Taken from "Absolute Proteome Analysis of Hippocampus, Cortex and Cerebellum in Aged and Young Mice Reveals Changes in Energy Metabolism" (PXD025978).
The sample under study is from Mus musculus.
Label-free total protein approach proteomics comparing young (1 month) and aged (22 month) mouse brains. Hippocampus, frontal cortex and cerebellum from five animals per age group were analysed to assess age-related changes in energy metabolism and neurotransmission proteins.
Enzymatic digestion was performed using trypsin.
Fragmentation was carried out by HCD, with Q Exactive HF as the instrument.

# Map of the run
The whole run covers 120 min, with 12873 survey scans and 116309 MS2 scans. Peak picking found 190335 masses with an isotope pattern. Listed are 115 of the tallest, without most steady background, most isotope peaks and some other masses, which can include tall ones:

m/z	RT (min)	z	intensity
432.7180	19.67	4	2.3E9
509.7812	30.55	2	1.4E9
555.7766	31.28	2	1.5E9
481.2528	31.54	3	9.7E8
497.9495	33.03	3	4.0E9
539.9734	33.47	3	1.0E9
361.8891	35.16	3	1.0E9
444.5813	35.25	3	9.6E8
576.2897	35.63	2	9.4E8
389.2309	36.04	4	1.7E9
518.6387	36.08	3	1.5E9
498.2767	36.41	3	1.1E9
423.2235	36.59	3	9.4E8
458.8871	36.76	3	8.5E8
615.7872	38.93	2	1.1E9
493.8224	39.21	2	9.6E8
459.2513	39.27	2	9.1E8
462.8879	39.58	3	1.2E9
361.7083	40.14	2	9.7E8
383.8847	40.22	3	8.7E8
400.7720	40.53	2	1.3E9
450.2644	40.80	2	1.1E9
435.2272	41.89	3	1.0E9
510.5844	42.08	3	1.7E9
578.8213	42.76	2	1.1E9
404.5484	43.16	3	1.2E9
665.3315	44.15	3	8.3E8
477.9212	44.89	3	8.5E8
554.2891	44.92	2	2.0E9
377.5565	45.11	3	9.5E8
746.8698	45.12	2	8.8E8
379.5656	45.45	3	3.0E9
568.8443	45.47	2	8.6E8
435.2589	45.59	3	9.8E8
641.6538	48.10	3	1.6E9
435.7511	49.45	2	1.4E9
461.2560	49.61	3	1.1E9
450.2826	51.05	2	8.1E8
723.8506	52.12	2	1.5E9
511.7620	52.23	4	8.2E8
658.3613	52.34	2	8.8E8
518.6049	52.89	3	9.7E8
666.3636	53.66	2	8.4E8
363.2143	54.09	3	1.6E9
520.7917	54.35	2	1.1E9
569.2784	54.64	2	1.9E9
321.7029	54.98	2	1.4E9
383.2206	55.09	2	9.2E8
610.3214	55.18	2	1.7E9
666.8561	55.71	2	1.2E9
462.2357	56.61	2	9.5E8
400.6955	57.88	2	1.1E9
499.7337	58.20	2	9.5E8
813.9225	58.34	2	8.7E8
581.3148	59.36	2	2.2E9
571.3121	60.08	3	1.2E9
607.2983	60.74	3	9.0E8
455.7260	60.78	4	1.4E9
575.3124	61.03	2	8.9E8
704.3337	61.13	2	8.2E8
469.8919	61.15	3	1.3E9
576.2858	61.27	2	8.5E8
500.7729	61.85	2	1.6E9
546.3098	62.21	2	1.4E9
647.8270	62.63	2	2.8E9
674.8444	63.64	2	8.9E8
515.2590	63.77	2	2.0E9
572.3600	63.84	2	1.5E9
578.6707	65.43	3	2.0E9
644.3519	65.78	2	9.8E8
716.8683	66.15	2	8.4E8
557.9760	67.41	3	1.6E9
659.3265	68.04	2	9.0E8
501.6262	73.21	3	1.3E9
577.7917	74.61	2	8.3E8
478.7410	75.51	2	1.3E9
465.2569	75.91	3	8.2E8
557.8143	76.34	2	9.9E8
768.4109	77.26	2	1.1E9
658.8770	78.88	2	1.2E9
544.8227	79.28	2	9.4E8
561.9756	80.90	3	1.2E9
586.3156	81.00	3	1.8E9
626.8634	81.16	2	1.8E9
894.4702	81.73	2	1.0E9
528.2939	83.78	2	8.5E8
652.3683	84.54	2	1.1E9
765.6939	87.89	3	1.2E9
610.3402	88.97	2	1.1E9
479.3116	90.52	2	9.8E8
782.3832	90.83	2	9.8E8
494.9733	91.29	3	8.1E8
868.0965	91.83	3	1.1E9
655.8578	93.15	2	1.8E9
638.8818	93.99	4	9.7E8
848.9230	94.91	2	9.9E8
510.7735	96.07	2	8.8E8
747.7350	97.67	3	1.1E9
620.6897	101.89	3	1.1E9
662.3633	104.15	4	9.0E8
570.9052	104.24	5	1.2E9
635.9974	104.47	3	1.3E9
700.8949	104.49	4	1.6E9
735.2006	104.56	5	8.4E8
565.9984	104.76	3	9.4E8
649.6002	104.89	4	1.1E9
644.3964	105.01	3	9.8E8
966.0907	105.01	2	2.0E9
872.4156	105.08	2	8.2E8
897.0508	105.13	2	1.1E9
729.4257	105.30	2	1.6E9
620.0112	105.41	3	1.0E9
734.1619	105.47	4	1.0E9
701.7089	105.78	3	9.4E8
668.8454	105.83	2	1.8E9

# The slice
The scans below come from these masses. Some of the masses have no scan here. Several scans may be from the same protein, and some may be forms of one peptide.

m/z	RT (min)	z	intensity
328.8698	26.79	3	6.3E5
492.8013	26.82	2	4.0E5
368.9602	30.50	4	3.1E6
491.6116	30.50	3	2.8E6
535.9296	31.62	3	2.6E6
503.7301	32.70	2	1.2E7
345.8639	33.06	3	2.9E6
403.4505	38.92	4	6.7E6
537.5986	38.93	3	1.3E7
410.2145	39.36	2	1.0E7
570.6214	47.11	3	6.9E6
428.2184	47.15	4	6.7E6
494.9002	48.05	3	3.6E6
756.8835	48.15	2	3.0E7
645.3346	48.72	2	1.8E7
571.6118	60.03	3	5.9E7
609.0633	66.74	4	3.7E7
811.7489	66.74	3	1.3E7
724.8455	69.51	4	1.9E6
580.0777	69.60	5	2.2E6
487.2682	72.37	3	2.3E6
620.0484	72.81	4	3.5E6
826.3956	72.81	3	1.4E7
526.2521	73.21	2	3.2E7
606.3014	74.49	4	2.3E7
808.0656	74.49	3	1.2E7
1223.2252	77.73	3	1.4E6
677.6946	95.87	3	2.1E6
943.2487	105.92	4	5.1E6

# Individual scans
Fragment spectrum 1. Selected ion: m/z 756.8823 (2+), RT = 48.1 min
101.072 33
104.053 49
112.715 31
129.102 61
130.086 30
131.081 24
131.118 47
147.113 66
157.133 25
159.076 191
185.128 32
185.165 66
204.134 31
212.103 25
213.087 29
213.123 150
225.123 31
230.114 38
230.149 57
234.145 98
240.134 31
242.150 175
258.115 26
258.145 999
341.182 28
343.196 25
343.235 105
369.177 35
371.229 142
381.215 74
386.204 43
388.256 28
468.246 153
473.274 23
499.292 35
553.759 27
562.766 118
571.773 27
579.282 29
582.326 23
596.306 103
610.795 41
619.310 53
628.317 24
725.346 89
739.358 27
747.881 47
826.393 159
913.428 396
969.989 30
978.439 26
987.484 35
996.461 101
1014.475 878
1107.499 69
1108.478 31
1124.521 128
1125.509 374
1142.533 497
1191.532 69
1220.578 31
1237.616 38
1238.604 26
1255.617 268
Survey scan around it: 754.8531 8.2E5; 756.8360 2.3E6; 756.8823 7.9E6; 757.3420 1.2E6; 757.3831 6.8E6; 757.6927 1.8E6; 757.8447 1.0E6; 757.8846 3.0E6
Ion assignments:
147.11 y1 +K
234.15 y2 +S
381.22 y3 +F
468.25 y4 +S
596.31 y5 +Q
725.35 y6 +E
826.39 y7 +T
913.43 y8 +S
1014.48 y9 +T
1142.53 y10 +Q
571.77 y10^2+
1255.62 y11 +I
628.32 y11^2+
159.08 b2 +TG
258.15 b3 +V
371.23 b4 +I
499.29 b5 +Q
129.10 y1-H2O
130.09 y1-NH3
579.28 y5-NH3
996.46 y9-H2O
1124.52 y10-H2O
1125.51 y10-NH3
562.77 y10-H2O^2+
1237.62 y11-H2O
619.31 y11-H2O^2+
240.13 b3-H2O
582.33 b6-H2O
131.08 a2
230.15 a3
343.24 a4
747.88 prec-H2O^2+
212.10 internal QT-H2O
230.11 internal QT
242.15 internal IQ
343.20 internal IQT
101.07 imm. Q
Peptide call: TGVIQTSTEQSFSK
Confidence in the match: 0.99
Protein: Microtubule-associated protein 2 (Map2, P20357)

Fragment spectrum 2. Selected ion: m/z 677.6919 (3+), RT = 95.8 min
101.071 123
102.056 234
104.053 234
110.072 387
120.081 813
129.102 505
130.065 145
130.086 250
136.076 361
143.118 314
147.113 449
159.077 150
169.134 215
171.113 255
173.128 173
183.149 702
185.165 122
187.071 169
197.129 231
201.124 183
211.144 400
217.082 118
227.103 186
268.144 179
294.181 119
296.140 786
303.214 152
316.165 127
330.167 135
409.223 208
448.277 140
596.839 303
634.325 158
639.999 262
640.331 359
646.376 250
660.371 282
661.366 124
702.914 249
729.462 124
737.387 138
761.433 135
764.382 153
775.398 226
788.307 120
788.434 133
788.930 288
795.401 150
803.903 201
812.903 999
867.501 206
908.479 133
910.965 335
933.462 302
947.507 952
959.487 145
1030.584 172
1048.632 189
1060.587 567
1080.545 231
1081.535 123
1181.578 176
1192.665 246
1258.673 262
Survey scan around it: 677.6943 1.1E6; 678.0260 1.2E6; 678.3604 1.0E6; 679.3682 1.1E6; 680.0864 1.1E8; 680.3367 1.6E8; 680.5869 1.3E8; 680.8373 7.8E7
Ion assignments:
147.11 y1 +K
303.21 y2 +R
660.37 y5 +LED
775.40 y6 +N(deam)
933.46 y8 +GT
1080.55 y9 +F
1181.58 y10 +T
764.38 y13^2+ +FAQ
812.90 y14^2+ +P
910.97 y16^2+ +PV
959.49 y17^2+ +P
640.00 y17^3+
211.14 b2 +LP
129.10 y1-H2O
130.09 y1-NH3
803.90 y14-H2O^2+
183.15 a2
294.18 internal PPV
316.17 internal PFA
330.17 internal TN(deam)L
101.07 imm. Q
102.06 imm. E
120.08 imm. F
640.33 y17^3+ M+1
Peptide call: LPPVPFAQTFGTN(deam)LEDRK
Confidence in the match: 0.98
Protein: Microtubule-associated protein 2 (Map2, P20357)

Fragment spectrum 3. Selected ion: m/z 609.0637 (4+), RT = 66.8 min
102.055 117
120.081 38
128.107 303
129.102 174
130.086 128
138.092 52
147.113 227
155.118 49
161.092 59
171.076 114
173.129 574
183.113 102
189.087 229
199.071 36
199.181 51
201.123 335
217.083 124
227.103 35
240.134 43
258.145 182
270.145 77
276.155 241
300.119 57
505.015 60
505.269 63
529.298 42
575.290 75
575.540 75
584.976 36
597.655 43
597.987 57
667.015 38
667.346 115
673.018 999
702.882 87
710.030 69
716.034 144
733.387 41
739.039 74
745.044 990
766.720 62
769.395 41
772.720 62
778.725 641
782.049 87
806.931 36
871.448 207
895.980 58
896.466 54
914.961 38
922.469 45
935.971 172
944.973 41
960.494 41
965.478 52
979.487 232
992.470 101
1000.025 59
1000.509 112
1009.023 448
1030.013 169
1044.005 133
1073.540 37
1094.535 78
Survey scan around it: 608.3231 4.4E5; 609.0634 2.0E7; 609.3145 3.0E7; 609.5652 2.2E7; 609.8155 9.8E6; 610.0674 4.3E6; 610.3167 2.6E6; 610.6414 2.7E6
Ion assignments:
147.11 y1 +K
276.16 y2 +E
702.88 y11^2+
895.98 y15^2+
597.66 y15^3+
960.49 y16^2+ +E
1009.02 y17^2+ +P
673.02 y17^3+
1073.54 y18^2+ +E
716.03 y18^3+
745.04 y19^3+ +S
778.73 y20^3+ +T
201.12 b2 +VT
129.10 y1-H2O
130.09 y1-NH3
258.15 y2-H2O
1000.03 y17-H2O^2+
1000.51 y17-NH3^2+
183.11 b2-H2O
270.15 b3-H2O
173.13 a2
161.09 internal TS-CO
171.08 internal TS-H2O
189.09 internal TS
199.07 internal SE-H2O
217.08 internal SE
227.10 internal EP
102.06 imm. E
120.08 imm. F
597.99 y15^3+ M+1
Peptide call: VTSEPEAVSERREIQGLFEEK
Confidence in the match: 0.90
Protein: Microtubule-associated protein 2 (Map2, P20357)

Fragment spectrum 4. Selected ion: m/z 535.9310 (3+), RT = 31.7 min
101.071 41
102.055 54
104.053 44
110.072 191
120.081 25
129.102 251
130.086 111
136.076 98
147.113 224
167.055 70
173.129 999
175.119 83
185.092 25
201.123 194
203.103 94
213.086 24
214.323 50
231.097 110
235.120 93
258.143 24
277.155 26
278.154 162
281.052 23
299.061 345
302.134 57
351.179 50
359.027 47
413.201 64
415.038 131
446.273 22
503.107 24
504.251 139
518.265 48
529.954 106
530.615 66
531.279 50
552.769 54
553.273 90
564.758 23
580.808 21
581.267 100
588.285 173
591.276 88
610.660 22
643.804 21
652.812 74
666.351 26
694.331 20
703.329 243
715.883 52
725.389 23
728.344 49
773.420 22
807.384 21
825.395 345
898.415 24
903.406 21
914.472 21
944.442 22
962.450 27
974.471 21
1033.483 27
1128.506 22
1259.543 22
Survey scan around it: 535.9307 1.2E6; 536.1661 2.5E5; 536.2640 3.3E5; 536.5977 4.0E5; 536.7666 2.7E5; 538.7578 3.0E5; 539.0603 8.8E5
Ion assignments:
147.11 y1 +K
278.15 y2 +M
504.25 y4 +PE
591.28 y5 +S
728.34 y6 +H
825.40 y7 +P
413.20 y7^2+
962.45 y8 +H
1033.48 y9 +A
552.77 y10^2+ +A
588.29 y11^2+ +A
652.81 y12^2+ +E
703.33 y13^2+ +T
201.12 b2 +SL
129.10 y1-H2O
130.09 y1-NH3
807.38 y7-H2O
944.44 y8-H2O
643.80 y12-H2O^2+
694.33 y13-H2O^2+
173.13 a2
185.09 internal SP
203.10 internal TE-CO
213.09 internal TE-H2O
231.10 internal TE
235.12 internal HP
302.13 internal TEA
351.18 internal AAAH
102.06 imm. E
104.05 imm. M
110.07 imm. H
Peptide call: SLTEAAAHPHSPEMK
Confidence in the match: 0.99
Protein: Microtubule-associated protein 2 (Map2, P20357)

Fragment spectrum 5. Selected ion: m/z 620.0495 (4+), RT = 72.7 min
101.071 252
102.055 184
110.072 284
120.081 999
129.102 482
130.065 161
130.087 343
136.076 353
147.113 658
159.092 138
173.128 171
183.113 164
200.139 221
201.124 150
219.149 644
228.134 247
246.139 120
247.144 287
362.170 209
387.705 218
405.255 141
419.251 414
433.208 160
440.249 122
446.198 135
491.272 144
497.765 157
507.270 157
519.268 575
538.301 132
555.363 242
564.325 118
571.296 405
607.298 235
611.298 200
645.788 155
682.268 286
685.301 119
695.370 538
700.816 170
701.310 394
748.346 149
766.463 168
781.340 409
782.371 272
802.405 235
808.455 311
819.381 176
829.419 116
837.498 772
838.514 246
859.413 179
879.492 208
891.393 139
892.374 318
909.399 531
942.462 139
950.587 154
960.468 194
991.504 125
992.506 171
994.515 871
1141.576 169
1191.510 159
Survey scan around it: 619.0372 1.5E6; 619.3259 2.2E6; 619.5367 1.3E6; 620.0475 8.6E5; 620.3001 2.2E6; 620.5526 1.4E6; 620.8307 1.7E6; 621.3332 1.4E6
Ion assignments:
147.11 y1 +K
748.35 y6
819.38 y7 +A
1191.51 y10 +ENE
645.79 y11^2+ +V
519.27 b4
802.41 b6 +PW
859.41 b7 +G
960.47 b8 +T
129.10 y1-H2O
130.09 y1-NH3
700.82 y12-H2O^2+
701.31 y12-NH3^2+
942.46 b8-H2O
491.27 a4
101.07 imm. Q
102.06 imm. E
110.07 imm. H
120.08 imm. F
136.08 imm. Y
159.09 imm. W
Peptide call: ARQYPWGTVQVENEAHCDFVK
Confidence in the match: 0.90
Protein: Septin-6 (Septin6, Q9R1T4)
Another precursor seems to contribute: VFDAIMNFRK/2 at m/z 620.83, with b2 247.14, b3 362.17, b4 433.21, y4 564.33, y5 695.37, y6 808.46, y7 879.49, y8 994.52, y9 1141.58

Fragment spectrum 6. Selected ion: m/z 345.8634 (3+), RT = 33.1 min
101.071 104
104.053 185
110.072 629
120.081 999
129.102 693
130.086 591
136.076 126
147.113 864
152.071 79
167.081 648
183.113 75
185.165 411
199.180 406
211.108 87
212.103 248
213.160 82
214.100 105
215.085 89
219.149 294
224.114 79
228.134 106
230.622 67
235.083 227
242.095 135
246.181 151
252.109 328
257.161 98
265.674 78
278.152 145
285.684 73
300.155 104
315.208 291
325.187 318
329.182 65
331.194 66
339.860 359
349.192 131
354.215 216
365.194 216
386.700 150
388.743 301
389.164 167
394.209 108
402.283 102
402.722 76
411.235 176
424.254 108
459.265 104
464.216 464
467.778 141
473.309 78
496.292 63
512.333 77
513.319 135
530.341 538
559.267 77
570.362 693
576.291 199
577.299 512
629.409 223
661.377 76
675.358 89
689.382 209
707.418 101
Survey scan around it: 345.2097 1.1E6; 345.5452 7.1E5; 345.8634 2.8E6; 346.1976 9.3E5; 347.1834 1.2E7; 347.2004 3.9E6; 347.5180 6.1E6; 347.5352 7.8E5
Ion assignments:
147.11 y1 +K
246.18 y2 +V
402.28 y3 +R
530.34 y4 +Q
265.67 y4^2+
629.41 y5 +V
315.21 y5^2+
388.74 y6^2+ +F
129.10 y1-H2O
130.09 y1-NH3
512.33 y4-H2O
513.32 y4-NH3
257.16 y4-NH3^2+
242.10 b2-H2O
389.16 b3-H2O
386.70 b6-H2O^2+
101.07 a1
339.86 prec-H2O^3+
104.05 imm. M
120.08 imm. F
Peptide call: QMFVQRVK
Confidence in the match: 0.99
Protein: Septin-6 (Septin6, Q9R1T4) (or a close relative)

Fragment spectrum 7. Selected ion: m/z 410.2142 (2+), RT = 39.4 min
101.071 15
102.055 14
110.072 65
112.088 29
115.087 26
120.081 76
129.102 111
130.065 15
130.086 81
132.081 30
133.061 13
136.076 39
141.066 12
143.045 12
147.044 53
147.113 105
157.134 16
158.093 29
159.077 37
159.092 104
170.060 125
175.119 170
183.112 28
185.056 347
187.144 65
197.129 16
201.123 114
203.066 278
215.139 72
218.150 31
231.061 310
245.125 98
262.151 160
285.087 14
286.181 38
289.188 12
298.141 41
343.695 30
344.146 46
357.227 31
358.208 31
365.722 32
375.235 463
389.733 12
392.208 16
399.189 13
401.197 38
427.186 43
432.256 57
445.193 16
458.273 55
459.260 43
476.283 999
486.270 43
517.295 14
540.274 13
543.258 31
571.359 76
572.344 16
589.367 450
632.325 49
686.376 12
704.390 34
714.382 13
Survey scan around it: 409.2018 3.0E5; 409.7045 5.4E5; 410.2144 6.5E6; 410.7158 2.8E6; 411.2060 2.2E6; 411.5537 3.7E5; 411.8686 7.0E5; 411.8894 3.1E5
Ion assignments:
175.12 y1 +R
262.15 y2 +S
375.24 y3 +L
476.28 y4 +T
589.37 y5 +L
704.39 y6 +D
231.06 b2 +DD
344.15 b3 +L
445.19 b4 +T
158.09 y1-NH3
245.13 y2-NH3
357.23 y3-H2O
358.21 y3-NH3
458.27 y4-H2O
459.26 y4-NH3
571.36 y5-H2O
572.34 y5-NH3
286.18 y5-H2O^2+
343.70 y6-H2O^2+
427.19 b4-H2O
203.07 a2
183.11 internal LS-H2O
187.14 internal LT-CO
197.13 internal LT-H2O
201.12 internal LS
215.14 internal LT
112.09 imm. R-NH3
Peptide call: DDLTLSR
Confidence in the match: 0.99
Protein: Microtubule-associated protein 2 (Map2, P20357)

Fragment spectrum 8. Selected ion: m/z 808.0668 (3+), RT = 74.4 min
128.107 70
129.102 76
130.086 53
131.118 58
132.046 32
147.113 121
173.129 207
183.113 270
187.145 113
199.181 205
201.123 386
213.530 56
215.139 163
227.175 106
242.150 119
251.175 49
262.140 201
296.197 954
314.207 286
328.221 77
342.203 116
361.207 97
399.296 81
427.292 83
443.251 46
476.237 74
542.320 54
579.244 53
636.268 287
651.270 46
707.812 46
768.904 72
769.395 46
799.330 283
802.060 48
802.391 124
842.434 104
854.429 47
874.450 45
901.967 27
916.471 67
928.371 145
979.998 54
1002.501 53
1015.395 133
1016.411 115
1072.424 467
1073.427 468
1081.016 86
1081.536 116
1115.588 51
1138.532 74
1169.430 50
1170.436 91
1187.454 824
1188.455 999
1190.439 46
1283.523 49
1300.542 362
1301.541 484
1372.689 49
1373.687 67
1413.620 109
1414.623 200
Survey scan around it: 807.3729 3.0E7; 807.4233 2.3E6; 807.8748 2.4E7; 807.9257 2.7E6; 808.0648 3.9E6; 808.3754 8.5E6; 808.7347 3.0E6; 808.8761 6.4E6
Ion assignments:
147.11 y1 +K
262.14 y2 +D
854.43 y15^2+
768.90 b14^2+
842.43 b15^2+ +F
980.00 b17^2+ +FQ
1138.53 b20^2+ +SDD
129.10 y1-H2O
130.09 y1-NH3
1081.54 y19-NH3^2+
802.06 prec-H2O^3+
802.39 prec-NH3^3+
Peptide call: NERVSEGPRPFAPVFFQSDDK
Confidence in the match: 0.90
Protein: Microtubule-associated protein 2 (Map2, P20357)

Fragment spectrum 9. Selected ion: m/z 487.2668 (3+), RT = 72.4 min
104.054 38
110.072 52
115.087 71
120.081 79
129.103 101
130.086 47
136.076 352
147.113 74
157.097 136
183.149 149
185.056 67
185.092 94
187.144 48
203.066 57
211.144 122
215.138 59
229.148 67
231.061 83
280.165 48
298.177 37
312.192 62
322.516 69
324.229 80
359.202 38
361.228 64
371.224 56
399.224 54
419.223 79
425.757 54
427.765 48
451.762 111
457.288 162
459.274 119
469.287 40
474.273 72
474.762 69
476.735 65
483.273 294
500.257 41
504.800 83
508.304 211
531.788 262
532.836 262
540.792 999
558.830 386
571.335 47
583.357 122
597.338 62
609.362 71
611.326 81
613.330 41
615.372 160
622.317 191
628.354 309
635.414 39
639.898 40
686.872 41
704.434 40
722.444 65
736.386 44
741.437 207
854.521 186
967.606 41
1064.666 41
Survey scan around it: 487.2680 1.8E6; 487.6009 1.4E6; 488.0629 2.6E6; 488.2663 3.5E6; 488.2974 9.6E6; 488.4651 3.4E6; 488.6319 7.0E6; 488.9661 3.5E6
Ion assignments:
451.76 y9^2+
508.30 y10^2+ +L
558.83 y11^2+ +T
615.37 y12^2+ +L
231.06 b2 +DD
203.07 a2
Peptide call: DDLTLSRSLGLGGR
Confidence in the match: 0.90
Protein: Microtubule-associated protein 2 (Map2, P20357)

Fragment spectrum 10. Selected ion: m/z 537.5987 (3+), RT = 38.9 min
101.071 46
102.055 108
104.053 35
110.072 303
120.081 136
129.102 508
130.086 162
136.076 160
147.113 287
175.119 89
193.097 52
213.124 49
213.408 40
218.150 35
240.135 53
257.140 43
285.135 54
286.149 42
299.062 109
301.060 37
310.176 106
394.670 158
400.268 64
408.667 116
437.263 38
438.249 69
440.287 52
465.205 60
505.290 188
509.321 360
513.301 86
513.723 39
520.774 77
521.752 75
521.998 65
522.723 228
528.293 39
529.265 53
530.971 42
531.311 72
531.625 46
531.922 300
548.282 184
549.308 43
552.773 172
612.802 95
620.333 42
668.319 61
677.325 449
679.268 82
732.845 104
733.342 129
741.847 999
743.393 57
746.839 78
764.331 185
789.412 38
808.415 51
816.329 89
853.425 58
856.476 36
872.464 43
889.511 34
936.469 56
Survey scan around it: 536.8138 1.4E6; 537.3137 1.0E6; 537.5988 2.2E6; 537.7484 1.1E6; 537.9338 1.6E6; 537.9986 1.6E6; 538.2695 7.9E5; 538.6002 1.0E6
Ion assignments:
175.12 y1 +R
808.42 y6
548.28 y8^2+ +MR
612.80 y9^2+ +E
677.33 y10^2+ +E
741.85 y11^2+ +E
286.15 y2-NH3
668.32 y10-H2O^2+
732.85 y11-H2O^2+
240.14 b2-H2O
531.92 prec-NH3^3+
101.07 imm. Q
102.06 imm. E
104.05 imm. M
120.08 imm. F
733.34 y11-H2O^2+ M+1
Peptide call: KEEEMRQMFVQR
Confidence in the match: 0.99
Protein: Septin-6 (Septin6, Q9R1T4)

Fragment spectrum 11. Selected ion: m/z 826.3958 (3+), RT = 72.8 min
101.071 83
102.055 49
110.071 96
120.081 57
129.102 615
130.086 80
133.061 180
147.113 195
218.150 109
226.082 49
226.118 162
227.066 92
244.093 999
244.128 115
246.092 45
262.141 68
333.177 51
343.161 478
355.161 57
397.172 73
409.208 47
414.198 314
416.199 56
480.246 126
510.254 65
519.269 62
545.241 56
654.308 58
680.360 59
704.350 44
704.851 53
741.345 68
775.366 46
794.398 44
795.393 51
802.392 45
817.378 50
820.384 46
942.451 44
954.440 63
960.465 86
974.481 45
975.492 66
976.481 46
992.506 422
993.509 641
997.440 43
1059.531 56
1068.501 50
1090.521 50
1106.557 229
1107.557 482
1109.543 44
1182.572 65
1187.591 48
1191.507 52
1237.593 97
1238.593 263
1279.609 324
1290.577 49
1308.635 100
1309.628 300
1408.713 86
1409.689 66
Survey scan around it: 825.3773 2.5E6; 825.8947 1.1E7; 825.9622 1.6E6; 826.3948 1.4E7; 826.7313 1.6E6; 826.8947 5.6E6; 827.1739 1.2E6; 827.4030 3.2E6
The same neutral mass as scan 5, in a different charge state and at about the same time. The peaks in common include that scan's b4, b6, b8, y1 and y10.
Ion assignments:
147.11 y1 +K
1191.51 y10
1290.58 y11 +V
519.27 b4
802.39 b6 +PW
960.47 b8 +GT
1059.53 b9 +V
1187.59 b10 +Q
129.10 y1-H2O
130.09 y1-NH3
942.45 b8-H2O
820.38 prec-H2O^3+
101.07 imm. Q
102.06 imm. E
110.07 imm. H
120.08 imm. F
Peptide call: ARQYPWGTVQVENEAHCDFVK
Confidence in the match: 0.90
Protein: Septin-6 (Septin6, Q9R1T4)

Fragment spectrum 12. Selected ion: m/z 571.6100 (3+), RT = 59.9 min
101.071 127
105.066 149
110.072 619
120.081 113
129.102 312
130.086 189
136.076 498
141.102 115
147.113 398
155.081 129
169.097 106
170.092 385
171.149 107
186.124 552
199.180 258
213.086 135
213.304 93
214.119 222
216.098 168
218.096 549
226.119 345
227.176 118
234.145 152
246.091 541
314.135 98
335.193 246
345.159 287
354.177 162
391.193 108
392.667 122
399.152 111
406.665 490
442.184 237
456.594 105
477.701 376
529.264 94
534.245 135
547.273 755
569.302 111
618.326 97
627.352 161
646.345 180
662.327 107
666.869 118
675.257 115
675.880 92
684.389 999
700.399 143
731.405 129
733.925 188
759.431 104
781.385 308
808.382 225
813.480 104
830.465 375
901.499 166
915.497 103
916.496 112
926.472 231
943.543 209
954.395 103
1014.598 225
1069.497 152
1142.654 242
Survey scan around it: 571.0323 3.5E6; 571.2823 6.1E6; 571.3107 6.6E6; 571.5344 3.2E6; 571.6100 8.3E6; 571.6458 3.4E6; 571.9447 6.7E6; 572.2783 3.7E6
Ion assignments:
147.11 y1 +K
234.15 y2 +S
335.19 y3 +T
547.27 y5 +PD
646.35 y6 +V
759.43 y7 +L
830.47 y8 +A
901.50 y9 +A
808.38 y15^2+
155.08 b2 +PG
399.15 b4 +ED
675.26 b6 +FE
406.67 b7^2+ +H
442.18 b8^2+ +A
954.40 b9 +A
477.70 b9^2+
534.25 b10^2+ +L
129.10 y1-H2O
130.09 y1-NH3
529.26 y5-H2O
314.14 internal PDT
110.07 imm. H
120.08 imm. F
Peptide call: PGEDFEHAALVPDTSK
Confidence in the match: 0.99
Protein: Microtubule-associated protein 2 (Map2, P20357)

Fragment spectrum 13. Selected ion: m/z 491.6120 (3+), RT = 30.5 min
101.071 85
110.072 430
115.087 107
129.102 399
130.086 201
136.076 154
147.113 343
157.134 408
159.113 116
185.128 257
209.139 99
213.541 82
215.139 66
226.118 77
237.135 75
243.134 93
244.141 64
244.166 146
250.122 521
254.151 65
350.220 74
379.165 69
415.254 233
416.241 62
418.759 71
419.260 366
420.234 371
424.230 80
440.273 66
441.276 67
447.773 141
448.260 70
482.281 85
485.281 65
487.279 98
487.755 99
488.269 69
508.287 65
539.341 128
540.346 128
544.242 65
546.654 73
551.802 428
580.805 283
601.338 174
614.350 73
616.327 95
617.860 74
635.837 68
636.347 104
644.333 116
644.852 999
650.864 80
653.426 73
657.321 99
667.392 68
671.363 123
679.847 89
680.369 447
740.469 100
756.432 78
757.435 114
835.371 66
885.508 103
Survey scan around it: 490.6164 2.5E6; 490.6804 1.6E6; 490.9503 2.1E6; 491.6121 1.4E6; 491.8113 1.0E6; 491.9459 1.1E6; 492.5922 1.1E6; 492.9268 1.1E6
Ion assignments:
147.11 y1 +K
415.25 y7^2+
508.29 y9^2+ +AD
551.80 y10^2+ +S
601.34 y11^2+ +V
644.85 y12^2+ +S
680.37 y13^2+ +A
185.13 b2 +LA
129.10 y1-H2O
130.09 y1-NH3
671.36 y13-H2O^2+
254.15 b3-H2O
157.13 a2
244.17 a3
Peptide call: LASVSADAEVARRK
Confidence in the match: 0.99
Protein: Microtubule-associated protein 2 (Map2, P20357)

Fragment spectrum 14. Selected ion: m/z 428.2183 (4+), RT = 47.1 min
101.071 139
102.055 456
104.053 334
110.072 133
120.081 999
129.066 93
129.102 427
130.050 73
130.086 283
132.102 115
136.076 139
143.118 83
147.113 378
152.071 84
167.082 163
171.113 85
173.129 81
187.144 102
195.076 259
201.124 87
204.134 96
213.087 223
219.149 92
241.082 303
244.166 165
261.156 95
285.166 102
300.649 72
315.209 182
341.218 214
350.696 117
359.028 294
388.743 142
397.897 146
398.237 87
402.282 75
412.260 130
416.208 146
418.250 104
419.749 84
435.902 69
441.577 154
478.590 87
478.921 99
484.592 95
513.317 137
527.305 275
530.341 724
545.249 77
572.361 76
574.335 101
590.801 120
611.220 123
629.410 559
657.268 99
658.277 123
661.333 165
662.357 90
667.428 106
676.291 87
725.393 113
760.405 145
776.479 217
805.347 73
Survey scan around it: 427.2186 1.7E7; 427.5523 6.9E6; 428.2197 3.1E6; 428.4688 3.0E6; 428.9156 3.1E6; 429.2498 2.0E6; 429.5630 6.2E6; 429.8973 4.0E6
Against scan 6, the neutral mass is about 674.28 Da heavier. Recurring here: scan 6's y1, y3, y4, y5, y5^2+ and y6^2+.
Ion assignments:
147.11 y1 +K
402.28 y3 +RV
530.34 y4 +Q
629.41 y5 +V
315.21 y5^2+
776.48 y6 +F
388.74 y6^2+
397.90 y9^3+ +RQM
441.58 y10^3+ +M
484.59 y11^3+ +E
129.10 y1-H2O
130.09 y1-NH3
513.32 y4-NH3
241.08 b2-H2O
657.27 b5-H2O
102.06 a1
285.17 internal RQ
416.21 internal MRQ
545.25 internal EMRQ
101.07 imm. Q
104.05 imm. M
120.08 imm. F
Peptide call: EEEMRQMFVQRVK
Confidence in the match: 0.99
Protein: Septin-6 (Septin6, Q9R1T4)

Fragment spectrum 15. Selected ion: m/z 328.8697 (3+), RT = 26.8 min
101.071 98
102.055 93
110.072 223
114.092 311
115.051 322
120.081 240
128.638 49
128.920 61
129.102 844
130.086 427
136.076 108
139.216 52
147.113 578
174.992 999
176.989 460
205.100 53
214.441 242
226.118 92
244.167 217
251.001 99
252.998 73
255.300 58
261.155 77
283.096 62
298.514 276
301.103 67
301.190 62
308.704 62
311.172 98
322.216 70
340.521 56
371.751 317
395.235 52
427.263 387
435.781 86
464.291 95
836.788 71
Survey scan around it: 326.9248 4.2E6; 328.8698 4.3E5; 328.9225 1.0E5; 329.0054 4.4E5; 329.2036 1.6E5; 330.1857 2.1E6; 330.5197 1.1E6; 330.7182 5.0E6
Ion assignments:
147.11 y1 +K
261.16 y2 +N
244.17 y4^2+ +IL
322.22 y5^2+ +R
371.75 y6^2+ +V
435.78 y7^2+ +Q
464.29 y8^2+ +G
115.05 b2 +GG
129.10 y1-H2O
130.09 y1-NH3
427.26 y7-NH3^2+
101.07 imm. Q
Peptide call: GGQVRILNK
Confidence in the match: 0.99
Protein: a variant or close relative of Microtubule-associated protein 2 (Map2, P20357)

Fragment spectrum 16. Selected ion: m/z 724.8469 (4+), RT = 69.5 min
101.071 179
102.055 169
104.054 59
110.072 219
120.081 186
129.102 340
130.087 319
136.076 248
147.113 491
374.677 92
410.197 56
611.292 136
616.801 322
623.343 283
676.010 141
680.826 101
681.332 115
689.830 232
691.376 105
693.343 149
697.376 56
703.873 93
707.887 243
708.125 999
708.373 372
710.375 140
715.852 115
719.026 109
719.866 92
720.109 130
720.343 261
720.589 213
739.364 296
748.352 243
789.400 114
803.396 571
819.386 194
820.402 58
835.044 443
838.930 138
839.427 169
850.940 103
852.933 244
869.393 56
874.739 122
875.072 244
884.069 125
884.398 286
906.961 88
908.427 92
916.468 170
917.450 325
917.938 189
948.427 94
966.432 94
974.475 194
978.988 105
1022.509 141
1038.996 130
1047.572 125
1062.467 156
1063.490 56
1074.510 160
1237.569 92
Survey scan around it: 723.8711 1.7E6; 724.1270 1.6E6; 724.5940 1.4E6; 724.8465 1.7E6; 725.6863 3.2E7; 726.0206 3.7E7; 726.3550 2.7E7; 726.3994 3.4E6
Ion assignments:
147.11 y1 +K
611.29 y5
748.35 y6 +H
374.68 y6^2+
819.39 y7 +A
410.20 y7^2+
948.43 y8 +E
1062.47 y9 +N
689.83 b11^2+
739.36 b12^2+ +V
803.40 b13^2+ +Q
852.93 b14^2+ +V
917.45 b15^2+ +E
974.48 b16^2+ +N
1039.00 b17^2+ +E
1074.51 b18^2+ +A
835.04 b21^3+ +HCD
884.07 b22^3+ +F
129.10 y1-H2O
130.09 y1-NH3
680.83 b11-H2O^2+
720.34 prec-NH3^4+
101.07 imm. Q
102.06 imm. E
104.05 imm. M
110.07 imm. H
120.08 imm. F
136.08 imm. Y
681.33 b11-H2O^2+ M+1
720.59 prec-NH3^4+ M+1
884.40 b22^3+ M+1
Peptide call: MMRARQYPWGTVQVENEAHCDFVK selected as M+1
Confidence in the match: 0.99
Protein: Septin-6 (Septin6, Q9R1T4)

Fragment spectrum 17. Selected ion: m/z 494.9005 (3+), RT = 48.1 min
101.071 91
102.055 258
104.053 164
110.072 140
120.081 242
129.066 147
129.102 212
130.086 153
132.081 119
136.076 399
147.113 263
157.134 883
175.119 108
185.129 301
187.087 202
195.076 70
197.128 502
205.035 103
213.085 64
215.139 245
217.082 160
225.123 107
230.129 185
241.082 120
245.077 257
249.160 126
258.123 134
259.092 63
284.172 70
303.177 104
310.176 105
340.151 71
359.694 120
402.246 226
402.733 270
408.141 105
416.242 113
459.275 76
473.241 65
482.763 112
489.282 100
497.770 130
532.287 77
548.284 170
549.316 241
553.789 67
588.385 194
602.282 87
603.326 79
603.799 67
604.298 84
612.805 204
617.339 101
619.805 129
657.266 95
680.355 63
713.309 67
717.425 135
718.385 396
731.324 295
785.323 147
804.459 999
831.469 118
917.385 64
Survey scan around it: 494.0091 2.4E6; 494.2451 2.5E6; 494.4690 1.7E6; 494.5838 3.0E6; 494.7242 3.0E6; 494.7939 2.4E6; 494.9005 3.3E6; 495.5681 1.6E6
Relative to scan 10, the neutral mass is about 128.09 Da lighter. Shared peaks include scan 10's y1, y8^2+ and y9^2+.
Ion assignments:
175.12 y1 +R
303.18 y2 +Q
402.25 y3 +V
549.32 y4 +F
680.36 y5 +M
482.76 y7^2+ +RQ
548.28 y8^2+ +M
612.81 y9^2+ +E
259.09 b2 +EE
532.29 y4-NH3
603.80 y9-H2O^2+
604.30 y9-NH3^2+
241.08 b2-H2O
657.27 b5-H2O
785.32 b6-H2O
102.06 a1
101.07 imm. Q
104.05 imm. M
120.08 imm. F
Peptide call: EEEMRQMFVQR
Confidence in the match: 0.99
Protein: Septin-6 (Septin6, Q9R1T4)
Another precursor seems to contribute: EIDEYITQARDK/3 at m/z 494.25, with y1 147.11, y4 489.28, y5 617.34, y6 718.39, y7 831.47

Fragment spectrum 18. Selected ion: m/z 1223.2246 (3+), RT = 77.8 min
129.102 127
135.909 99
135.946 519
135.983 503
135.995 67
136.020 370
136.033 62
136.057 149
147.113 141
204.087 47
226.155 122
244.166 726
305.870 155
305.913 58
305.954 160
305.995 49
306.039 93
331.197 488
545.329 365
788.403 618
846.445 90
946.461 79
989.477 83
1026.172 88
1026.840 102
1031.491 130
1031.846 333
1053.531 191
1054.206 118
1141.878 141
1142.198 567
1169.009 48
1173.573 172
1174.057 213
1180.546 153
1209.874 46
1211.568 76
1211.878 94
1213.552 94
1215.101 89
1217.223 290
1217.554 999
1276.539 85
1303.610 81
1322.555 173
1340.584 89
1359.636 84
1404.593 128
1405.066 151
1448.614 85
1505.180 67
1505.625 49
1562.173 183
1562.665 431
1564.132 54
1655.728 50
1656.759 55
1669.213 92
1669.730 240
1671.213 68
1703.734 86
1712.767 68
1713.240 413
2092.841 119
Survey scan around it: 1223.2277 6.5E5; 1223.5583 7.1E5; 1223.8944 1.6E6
Ion assignments:
147.11 y1 +K
244.17 y2 +P
331.20 y3 +S
545.33 y5 +TI
788.40 y15^2+
1359.64 y25^2+
1322.56 b12
1404.59 b25^2+
1562.17 b28^2+ +SLD
1712.77 b31^2+ +TIS
129.10 y1-H2O
226.16 y2-H2O
1703.73 b31-H2O^2+
1217.22 prec-H2O^3+
1217.55 prec-NH3^3+
1562.67 b28^2+ M+1
Peptide call: EDMTRSTELGSDYYELSDSRGSAQESLDTISPK
Confidence in the match: 0.90
Protein: Microtubule-associated protein 2 (Map2, P20357)

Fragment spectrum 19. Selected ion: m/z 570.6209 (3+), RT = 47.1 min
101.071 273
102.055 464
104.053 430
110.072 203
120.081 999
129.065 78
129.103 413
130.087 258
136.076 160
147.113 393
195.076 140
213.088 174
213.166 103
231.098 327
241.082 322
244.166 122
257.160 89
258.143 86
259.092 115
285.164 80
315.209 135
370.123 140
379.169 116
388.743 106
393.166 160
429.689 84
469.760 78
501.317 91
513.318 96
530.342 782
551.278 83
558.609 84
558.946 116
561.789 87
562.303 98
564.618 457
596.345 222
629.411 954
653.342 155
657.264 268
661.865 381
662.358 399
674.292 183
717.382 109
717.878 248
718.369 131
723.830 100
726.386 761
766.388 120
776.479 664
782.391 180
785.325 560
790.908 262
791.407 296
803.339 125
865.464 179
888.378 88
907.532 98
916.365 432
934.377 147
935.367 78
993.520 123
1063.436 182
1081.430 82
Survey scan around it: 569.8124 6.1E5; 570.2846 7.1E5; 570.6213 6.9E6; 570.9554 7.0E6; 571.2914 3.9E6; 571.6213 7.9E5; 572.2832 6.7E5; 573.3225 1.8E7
Same neutral mass as scan 14, in a different charge state and at about the same time. Recurring here: scan 14's y1, y4, y5, y5^2+, y6 and y6^2+.
Ion assignments:
147.11 y1 +K
530.34 y4 +QRV
629.41 y5 +V
315.21 y5^2+
776.48 y6 +F
388.74 y6^2+
596.35 y9^2+ +RQM
661.87 y10^2+ +M
726.39 y11^2+ +E
790.91 y12^2+ +E
259.09 b2 +EE
803.34 b6
934.38 b7 +M
129.10 y1-H2O
130.09 y1-NH3
513.32 y4-NH3
257.16 y4-NH3^2+
717.38 y11-H2O^2+
717.88 y11-NH3^2+
782.39 y12-NH3^2+
241.08 b2-H2O
370.12 b3-H2O
657.26 b5-H2O
785.33 b6-H2O
393.17 b6-H2O^2+
916.37 b7-H2O
1063.44 b8-H2O
723.83 b11-H2O^2+
102.06 a1
231.10 a2
564.62 prec-H2O^3+
101.07 imm. Q
104.05 imm. M
120.08 imm. F
791.41 y12^2+ M+1
Peptide call: EEEMRQMFVQRVK
Confidence in the match: 0.99
Protein: Septin-6 (Septin6, Q9R1T4)

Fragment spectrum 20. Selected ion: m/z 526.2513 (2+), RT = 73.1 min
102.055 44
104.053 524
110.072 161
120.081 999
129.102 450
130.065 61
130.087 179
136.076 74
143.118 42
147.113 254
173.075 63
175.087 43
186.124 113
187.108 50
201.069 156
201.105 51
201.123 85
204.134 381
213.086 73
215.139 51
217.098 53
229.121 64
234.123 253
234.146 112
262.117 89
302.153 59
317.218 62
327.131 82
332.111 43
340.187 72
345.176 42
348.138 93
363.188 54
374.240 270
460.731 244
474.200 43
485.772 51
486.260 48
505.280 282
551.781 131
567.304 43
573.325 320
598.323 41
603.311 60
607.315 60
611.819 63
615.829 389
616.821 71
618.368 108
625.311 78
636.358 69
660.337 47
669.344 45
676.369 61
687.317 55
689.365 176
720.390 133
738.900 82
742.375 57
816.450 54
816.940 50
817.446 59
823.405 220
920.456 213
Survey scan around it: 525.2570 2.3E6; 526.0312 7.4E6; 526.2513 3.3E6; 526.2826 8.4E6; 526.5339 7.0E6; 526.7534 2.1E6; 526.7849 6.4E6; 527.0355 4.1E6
Ion assignments:
147.11 y1 +K
234.15 y2 +S
363.19 y3 +E
573.33 y5 +PI
720.39 y6 +F
823.41 y7 +C
920.46 y8 +P
460.73 y8^2+
332.11 b3 +MPC
129.10 y1-H2O
130.09 y1-NH3
345.18 y3-H2O
201.11 a2
340.19 internal PIE
348.14 internal PCF
687.32 internal PCFPIE
102.06 imm. E
104.05 imm. M
120.08 imm. F
Peptide call: MPCFPIESK
Confidence in the match: 0.99
Protein: Microtubule-associated protein 2 (Map2, P20357)

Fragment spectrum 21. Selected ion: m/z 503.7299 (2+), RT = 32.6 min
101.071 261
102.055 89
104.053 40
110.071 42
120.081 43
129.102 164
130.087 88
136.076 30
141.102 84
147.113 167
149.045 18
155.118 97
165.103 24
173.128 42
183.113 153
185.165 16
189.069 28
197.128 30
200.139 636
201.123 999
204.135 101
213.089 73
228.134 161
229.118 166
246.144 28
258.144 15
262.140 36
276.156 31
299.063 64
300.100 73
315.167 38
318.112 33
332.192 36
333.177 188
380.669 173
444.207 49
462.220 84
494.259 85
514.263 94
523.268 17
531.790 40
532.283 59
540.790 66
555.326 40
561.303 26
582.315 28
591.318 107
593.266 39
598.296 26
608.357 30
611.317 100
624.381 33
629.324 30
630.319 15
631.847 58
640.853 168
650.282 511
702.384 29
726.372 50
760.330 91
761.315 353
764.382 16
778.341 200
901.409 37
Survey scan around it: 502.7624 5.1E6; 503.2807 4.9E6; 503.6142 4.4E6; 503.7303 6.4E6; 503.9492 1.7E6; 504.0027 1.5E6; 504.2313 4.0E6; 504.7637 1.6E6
Ion assignments:
147.11 y1 +K
276.16 y2 +E
333.18 y3 +G
462.22 y4 +E
593.27 y5 +M
650.28 y6 +G
778.34 y7 +Q
229.12 b2 +DL
129.10 y1-H2O
130.09 y1-NH3
258.14 y2-H2O
315.17 y3-H2O
444.21 y4-H2O
760.33 y7-H2O
761.32 y7-NH3
380.67 y7-H2O^2+
201.12 a2
189.07 internal GM
300.10 internal GME-H2O
318.11 internal GME
101.07 imm. Q
102.06 imm. E
104.05 imm. M
Peptide call: DLQGMEGEK
Confidence in the match: 0.99
Protein: Microtubule-associated protein 2 (Map2, P20357)

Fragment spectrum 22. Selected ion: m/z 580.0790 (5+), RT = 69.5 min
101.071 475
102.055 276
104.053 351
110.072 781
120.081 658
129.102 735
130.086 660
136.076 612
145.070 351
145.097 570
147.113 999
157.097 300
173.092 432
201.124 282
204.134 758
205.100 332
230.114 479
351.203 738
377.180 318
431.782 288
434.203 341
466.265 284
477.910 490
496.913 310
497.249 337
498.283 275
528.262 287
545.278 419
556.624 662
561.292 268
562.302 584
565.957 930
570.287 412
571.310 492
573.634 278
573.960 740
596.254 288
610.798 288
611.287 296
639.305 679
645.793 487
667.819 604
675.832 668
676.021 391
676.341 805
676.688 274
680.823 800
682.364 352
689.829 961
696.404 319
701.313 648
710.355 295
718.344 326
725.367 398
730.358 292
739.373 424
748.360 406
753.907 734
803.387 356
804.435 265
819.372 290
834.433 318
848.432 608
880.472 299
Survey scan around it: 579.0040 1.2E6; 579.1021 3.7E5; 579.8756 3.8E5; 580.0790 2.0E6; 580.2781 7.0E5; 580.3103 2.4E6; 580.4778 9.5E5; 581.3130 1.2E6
Ion assignments:
147.11 y1 +K
611.29 y5
819.37 y7 +AH
596.25 y10^2+ +ENE
645.79 y11^2+ +V
610.80 b9^2+
639.31 b10^2+ +G
689.83 b11^2+ +T
739.37 b12^2+ +V
803.39 b13^2+ +Q
129.10 y1-H2O
130.09 y1-NH3
701.31 y12-NH3^2+
680.82 b11-H2O^2+
730.36 b12-H2O^2+
101.07 imm. Q
102.06 imm. E
104.05 imm. M
110.07 imm. H
120.08 imm. F
136.08 imm. Y
Peptide call: MMRARQYPWGTVQVENEAHCDFVK selected as M+1
Confidence in the match: 0.90
Protein: Septin-6 (Septin6, Q9R1T4)

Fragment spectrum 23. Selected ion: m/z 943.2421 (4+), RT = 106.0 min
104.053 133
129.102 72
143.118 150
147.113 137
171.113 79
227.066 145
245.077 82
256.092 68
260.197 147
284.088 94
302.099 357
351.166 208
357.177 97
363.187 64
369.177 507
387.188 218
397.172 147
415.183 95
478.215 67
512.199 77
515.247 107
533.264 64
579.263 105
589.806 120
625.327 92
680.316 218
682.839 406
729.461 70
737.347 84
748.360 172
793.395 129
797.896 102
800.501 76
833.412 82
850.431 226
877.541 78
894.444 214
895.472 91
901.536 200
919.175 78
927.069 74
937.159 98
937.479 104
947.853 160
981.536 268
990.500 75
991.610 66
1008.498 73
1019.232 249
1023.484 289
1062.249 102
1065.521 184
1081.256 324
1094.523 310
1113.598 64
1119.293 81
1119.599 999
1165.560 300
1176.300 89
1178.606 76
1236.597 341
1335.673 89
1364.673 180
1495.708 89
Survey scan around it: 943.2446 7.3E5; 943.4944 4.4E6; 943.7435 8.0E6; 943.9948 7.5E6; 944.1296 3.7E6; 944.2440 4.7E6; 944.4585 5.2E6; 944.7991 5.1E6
Ion assignments:
147.11 y1 +K
260.20 y2 +L
729.46 y7
800.50 y8 +A
901.54 y9 +T
877.54 y17^2+
927.07 y18^2+ +V
947.85 y27^3+
981.54 y28^3+ +T
1019.23 y29^3+ +L
1062.25 y30^3+ +E
1081.26 y31^3+ +G
245.08 b2 +EN(deam)
302.10 b3 +G
415.18 b4 +I
129.10 y1-H2O
227.07 b2-H2O
284.09 b3-H2O
397.17 b4-H2O
512.20 b5-NH3
387.19 a4
Peptide call: EN(deam)GINGELTSADRETAEEVSARIVQVVTAEAVAVLK
Confidence in the match: 0.40
Other possibilities: none of these, probability 0.60
Protein: Microtubule-associated protein 2 (Map2, P20357), if the peptide is right

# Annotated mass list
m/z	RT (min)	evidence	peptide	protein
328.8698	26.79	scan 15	GGQVRILNK	a variant or close relative of Map2
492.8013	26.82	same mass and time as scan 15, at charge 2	GGQVRILNK	a variant or close relative of Map2
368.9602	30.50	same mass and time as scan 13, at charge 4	LASVSADAEVARRK	Map2
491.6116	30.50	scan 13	LASVSADAEVARRK	Map2
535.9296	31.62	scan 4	SLTEAAAHPHSPEMK	Map2
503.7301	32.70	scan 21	DLQGMEGEK	Map2
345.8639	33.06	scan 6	QMFVQRVK	Septin6 (or a close relative)
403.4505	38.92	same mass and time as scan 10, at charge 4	KEEEMRQMFVQR	Septin6
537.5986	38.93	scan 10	KEEEMRQMFVQR	Septin6
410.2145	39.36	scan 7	DDLTLSR	Map2
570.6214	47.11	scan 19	EEEMRQMFVQRVK	Septin6
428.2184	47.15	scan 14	EEEMRQMFVQRVK	Septin6
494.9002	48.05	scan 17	EEEMRQMFVQR	Septin6
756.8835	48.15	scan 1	TGVIQTSTEQSFSK	Map2
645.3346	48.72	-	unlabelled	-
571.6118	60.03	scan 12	PGEDFEHAALVPDTSK	Map2
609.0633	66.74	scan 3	VTSEPEAVSERREIQGLFEEK	Map2
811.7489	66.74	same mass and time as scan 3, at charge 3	VTSEPEAVSERREIQGLFEEK	Map2
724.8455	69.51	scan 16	MMRARQYPWGTVQVENEAHCDFVK selected as M+1	Septin6
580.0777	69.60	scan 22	MMRARQYPWGTVQVENEAHCDFVK selected as M+1	Septin6
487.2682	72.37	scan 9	DDLTLSRSLGLGGR	Map2
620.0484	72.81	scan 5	ARQYPWGTVQVENEAHCDFVK	Septin6
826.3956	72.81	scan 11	ARQYPWGTVQVENEAHCDFVK	Septin6
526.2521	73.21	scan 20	MPCFPIESK	Map2
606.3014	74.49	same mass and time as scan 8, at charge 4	NERVSEGPRPFAPVFFQSDDK	Map2
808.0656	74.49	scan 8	NERVSEGPRPFAPVFFQSDDK	Map2
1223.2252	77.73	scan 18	EDMTRSTELGSDYYELSDSRGSAQESLDTISPK	Map2
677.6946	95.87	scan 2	LPPVPFAQTFGTN(deam)LEDRK	Map2
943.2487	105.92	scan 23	EN(deam)GINGELTSADRETAEEVSARIVQVVTAEAVAVLK (only a guess)	Map2, if the peptide is right

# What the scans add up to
- Scans 1, 2, 3, 4, 7, 8, 9, 12, 13, 15, 18, 20 and 21: 13 peptides of Microtubule-associated protein 2 (Map2, P20357) or of its close relatives. Scan 23 may belong here too.
- Scans 5, 6, 10, 11, 14, 16, 17, 19 and 22: 6 peptides of Septin-6 (Septin6, Q9R1T4). These scans cover residues 250-273 and 338-351 of its 434 residues. 1 of the peptides could also come from a close relative.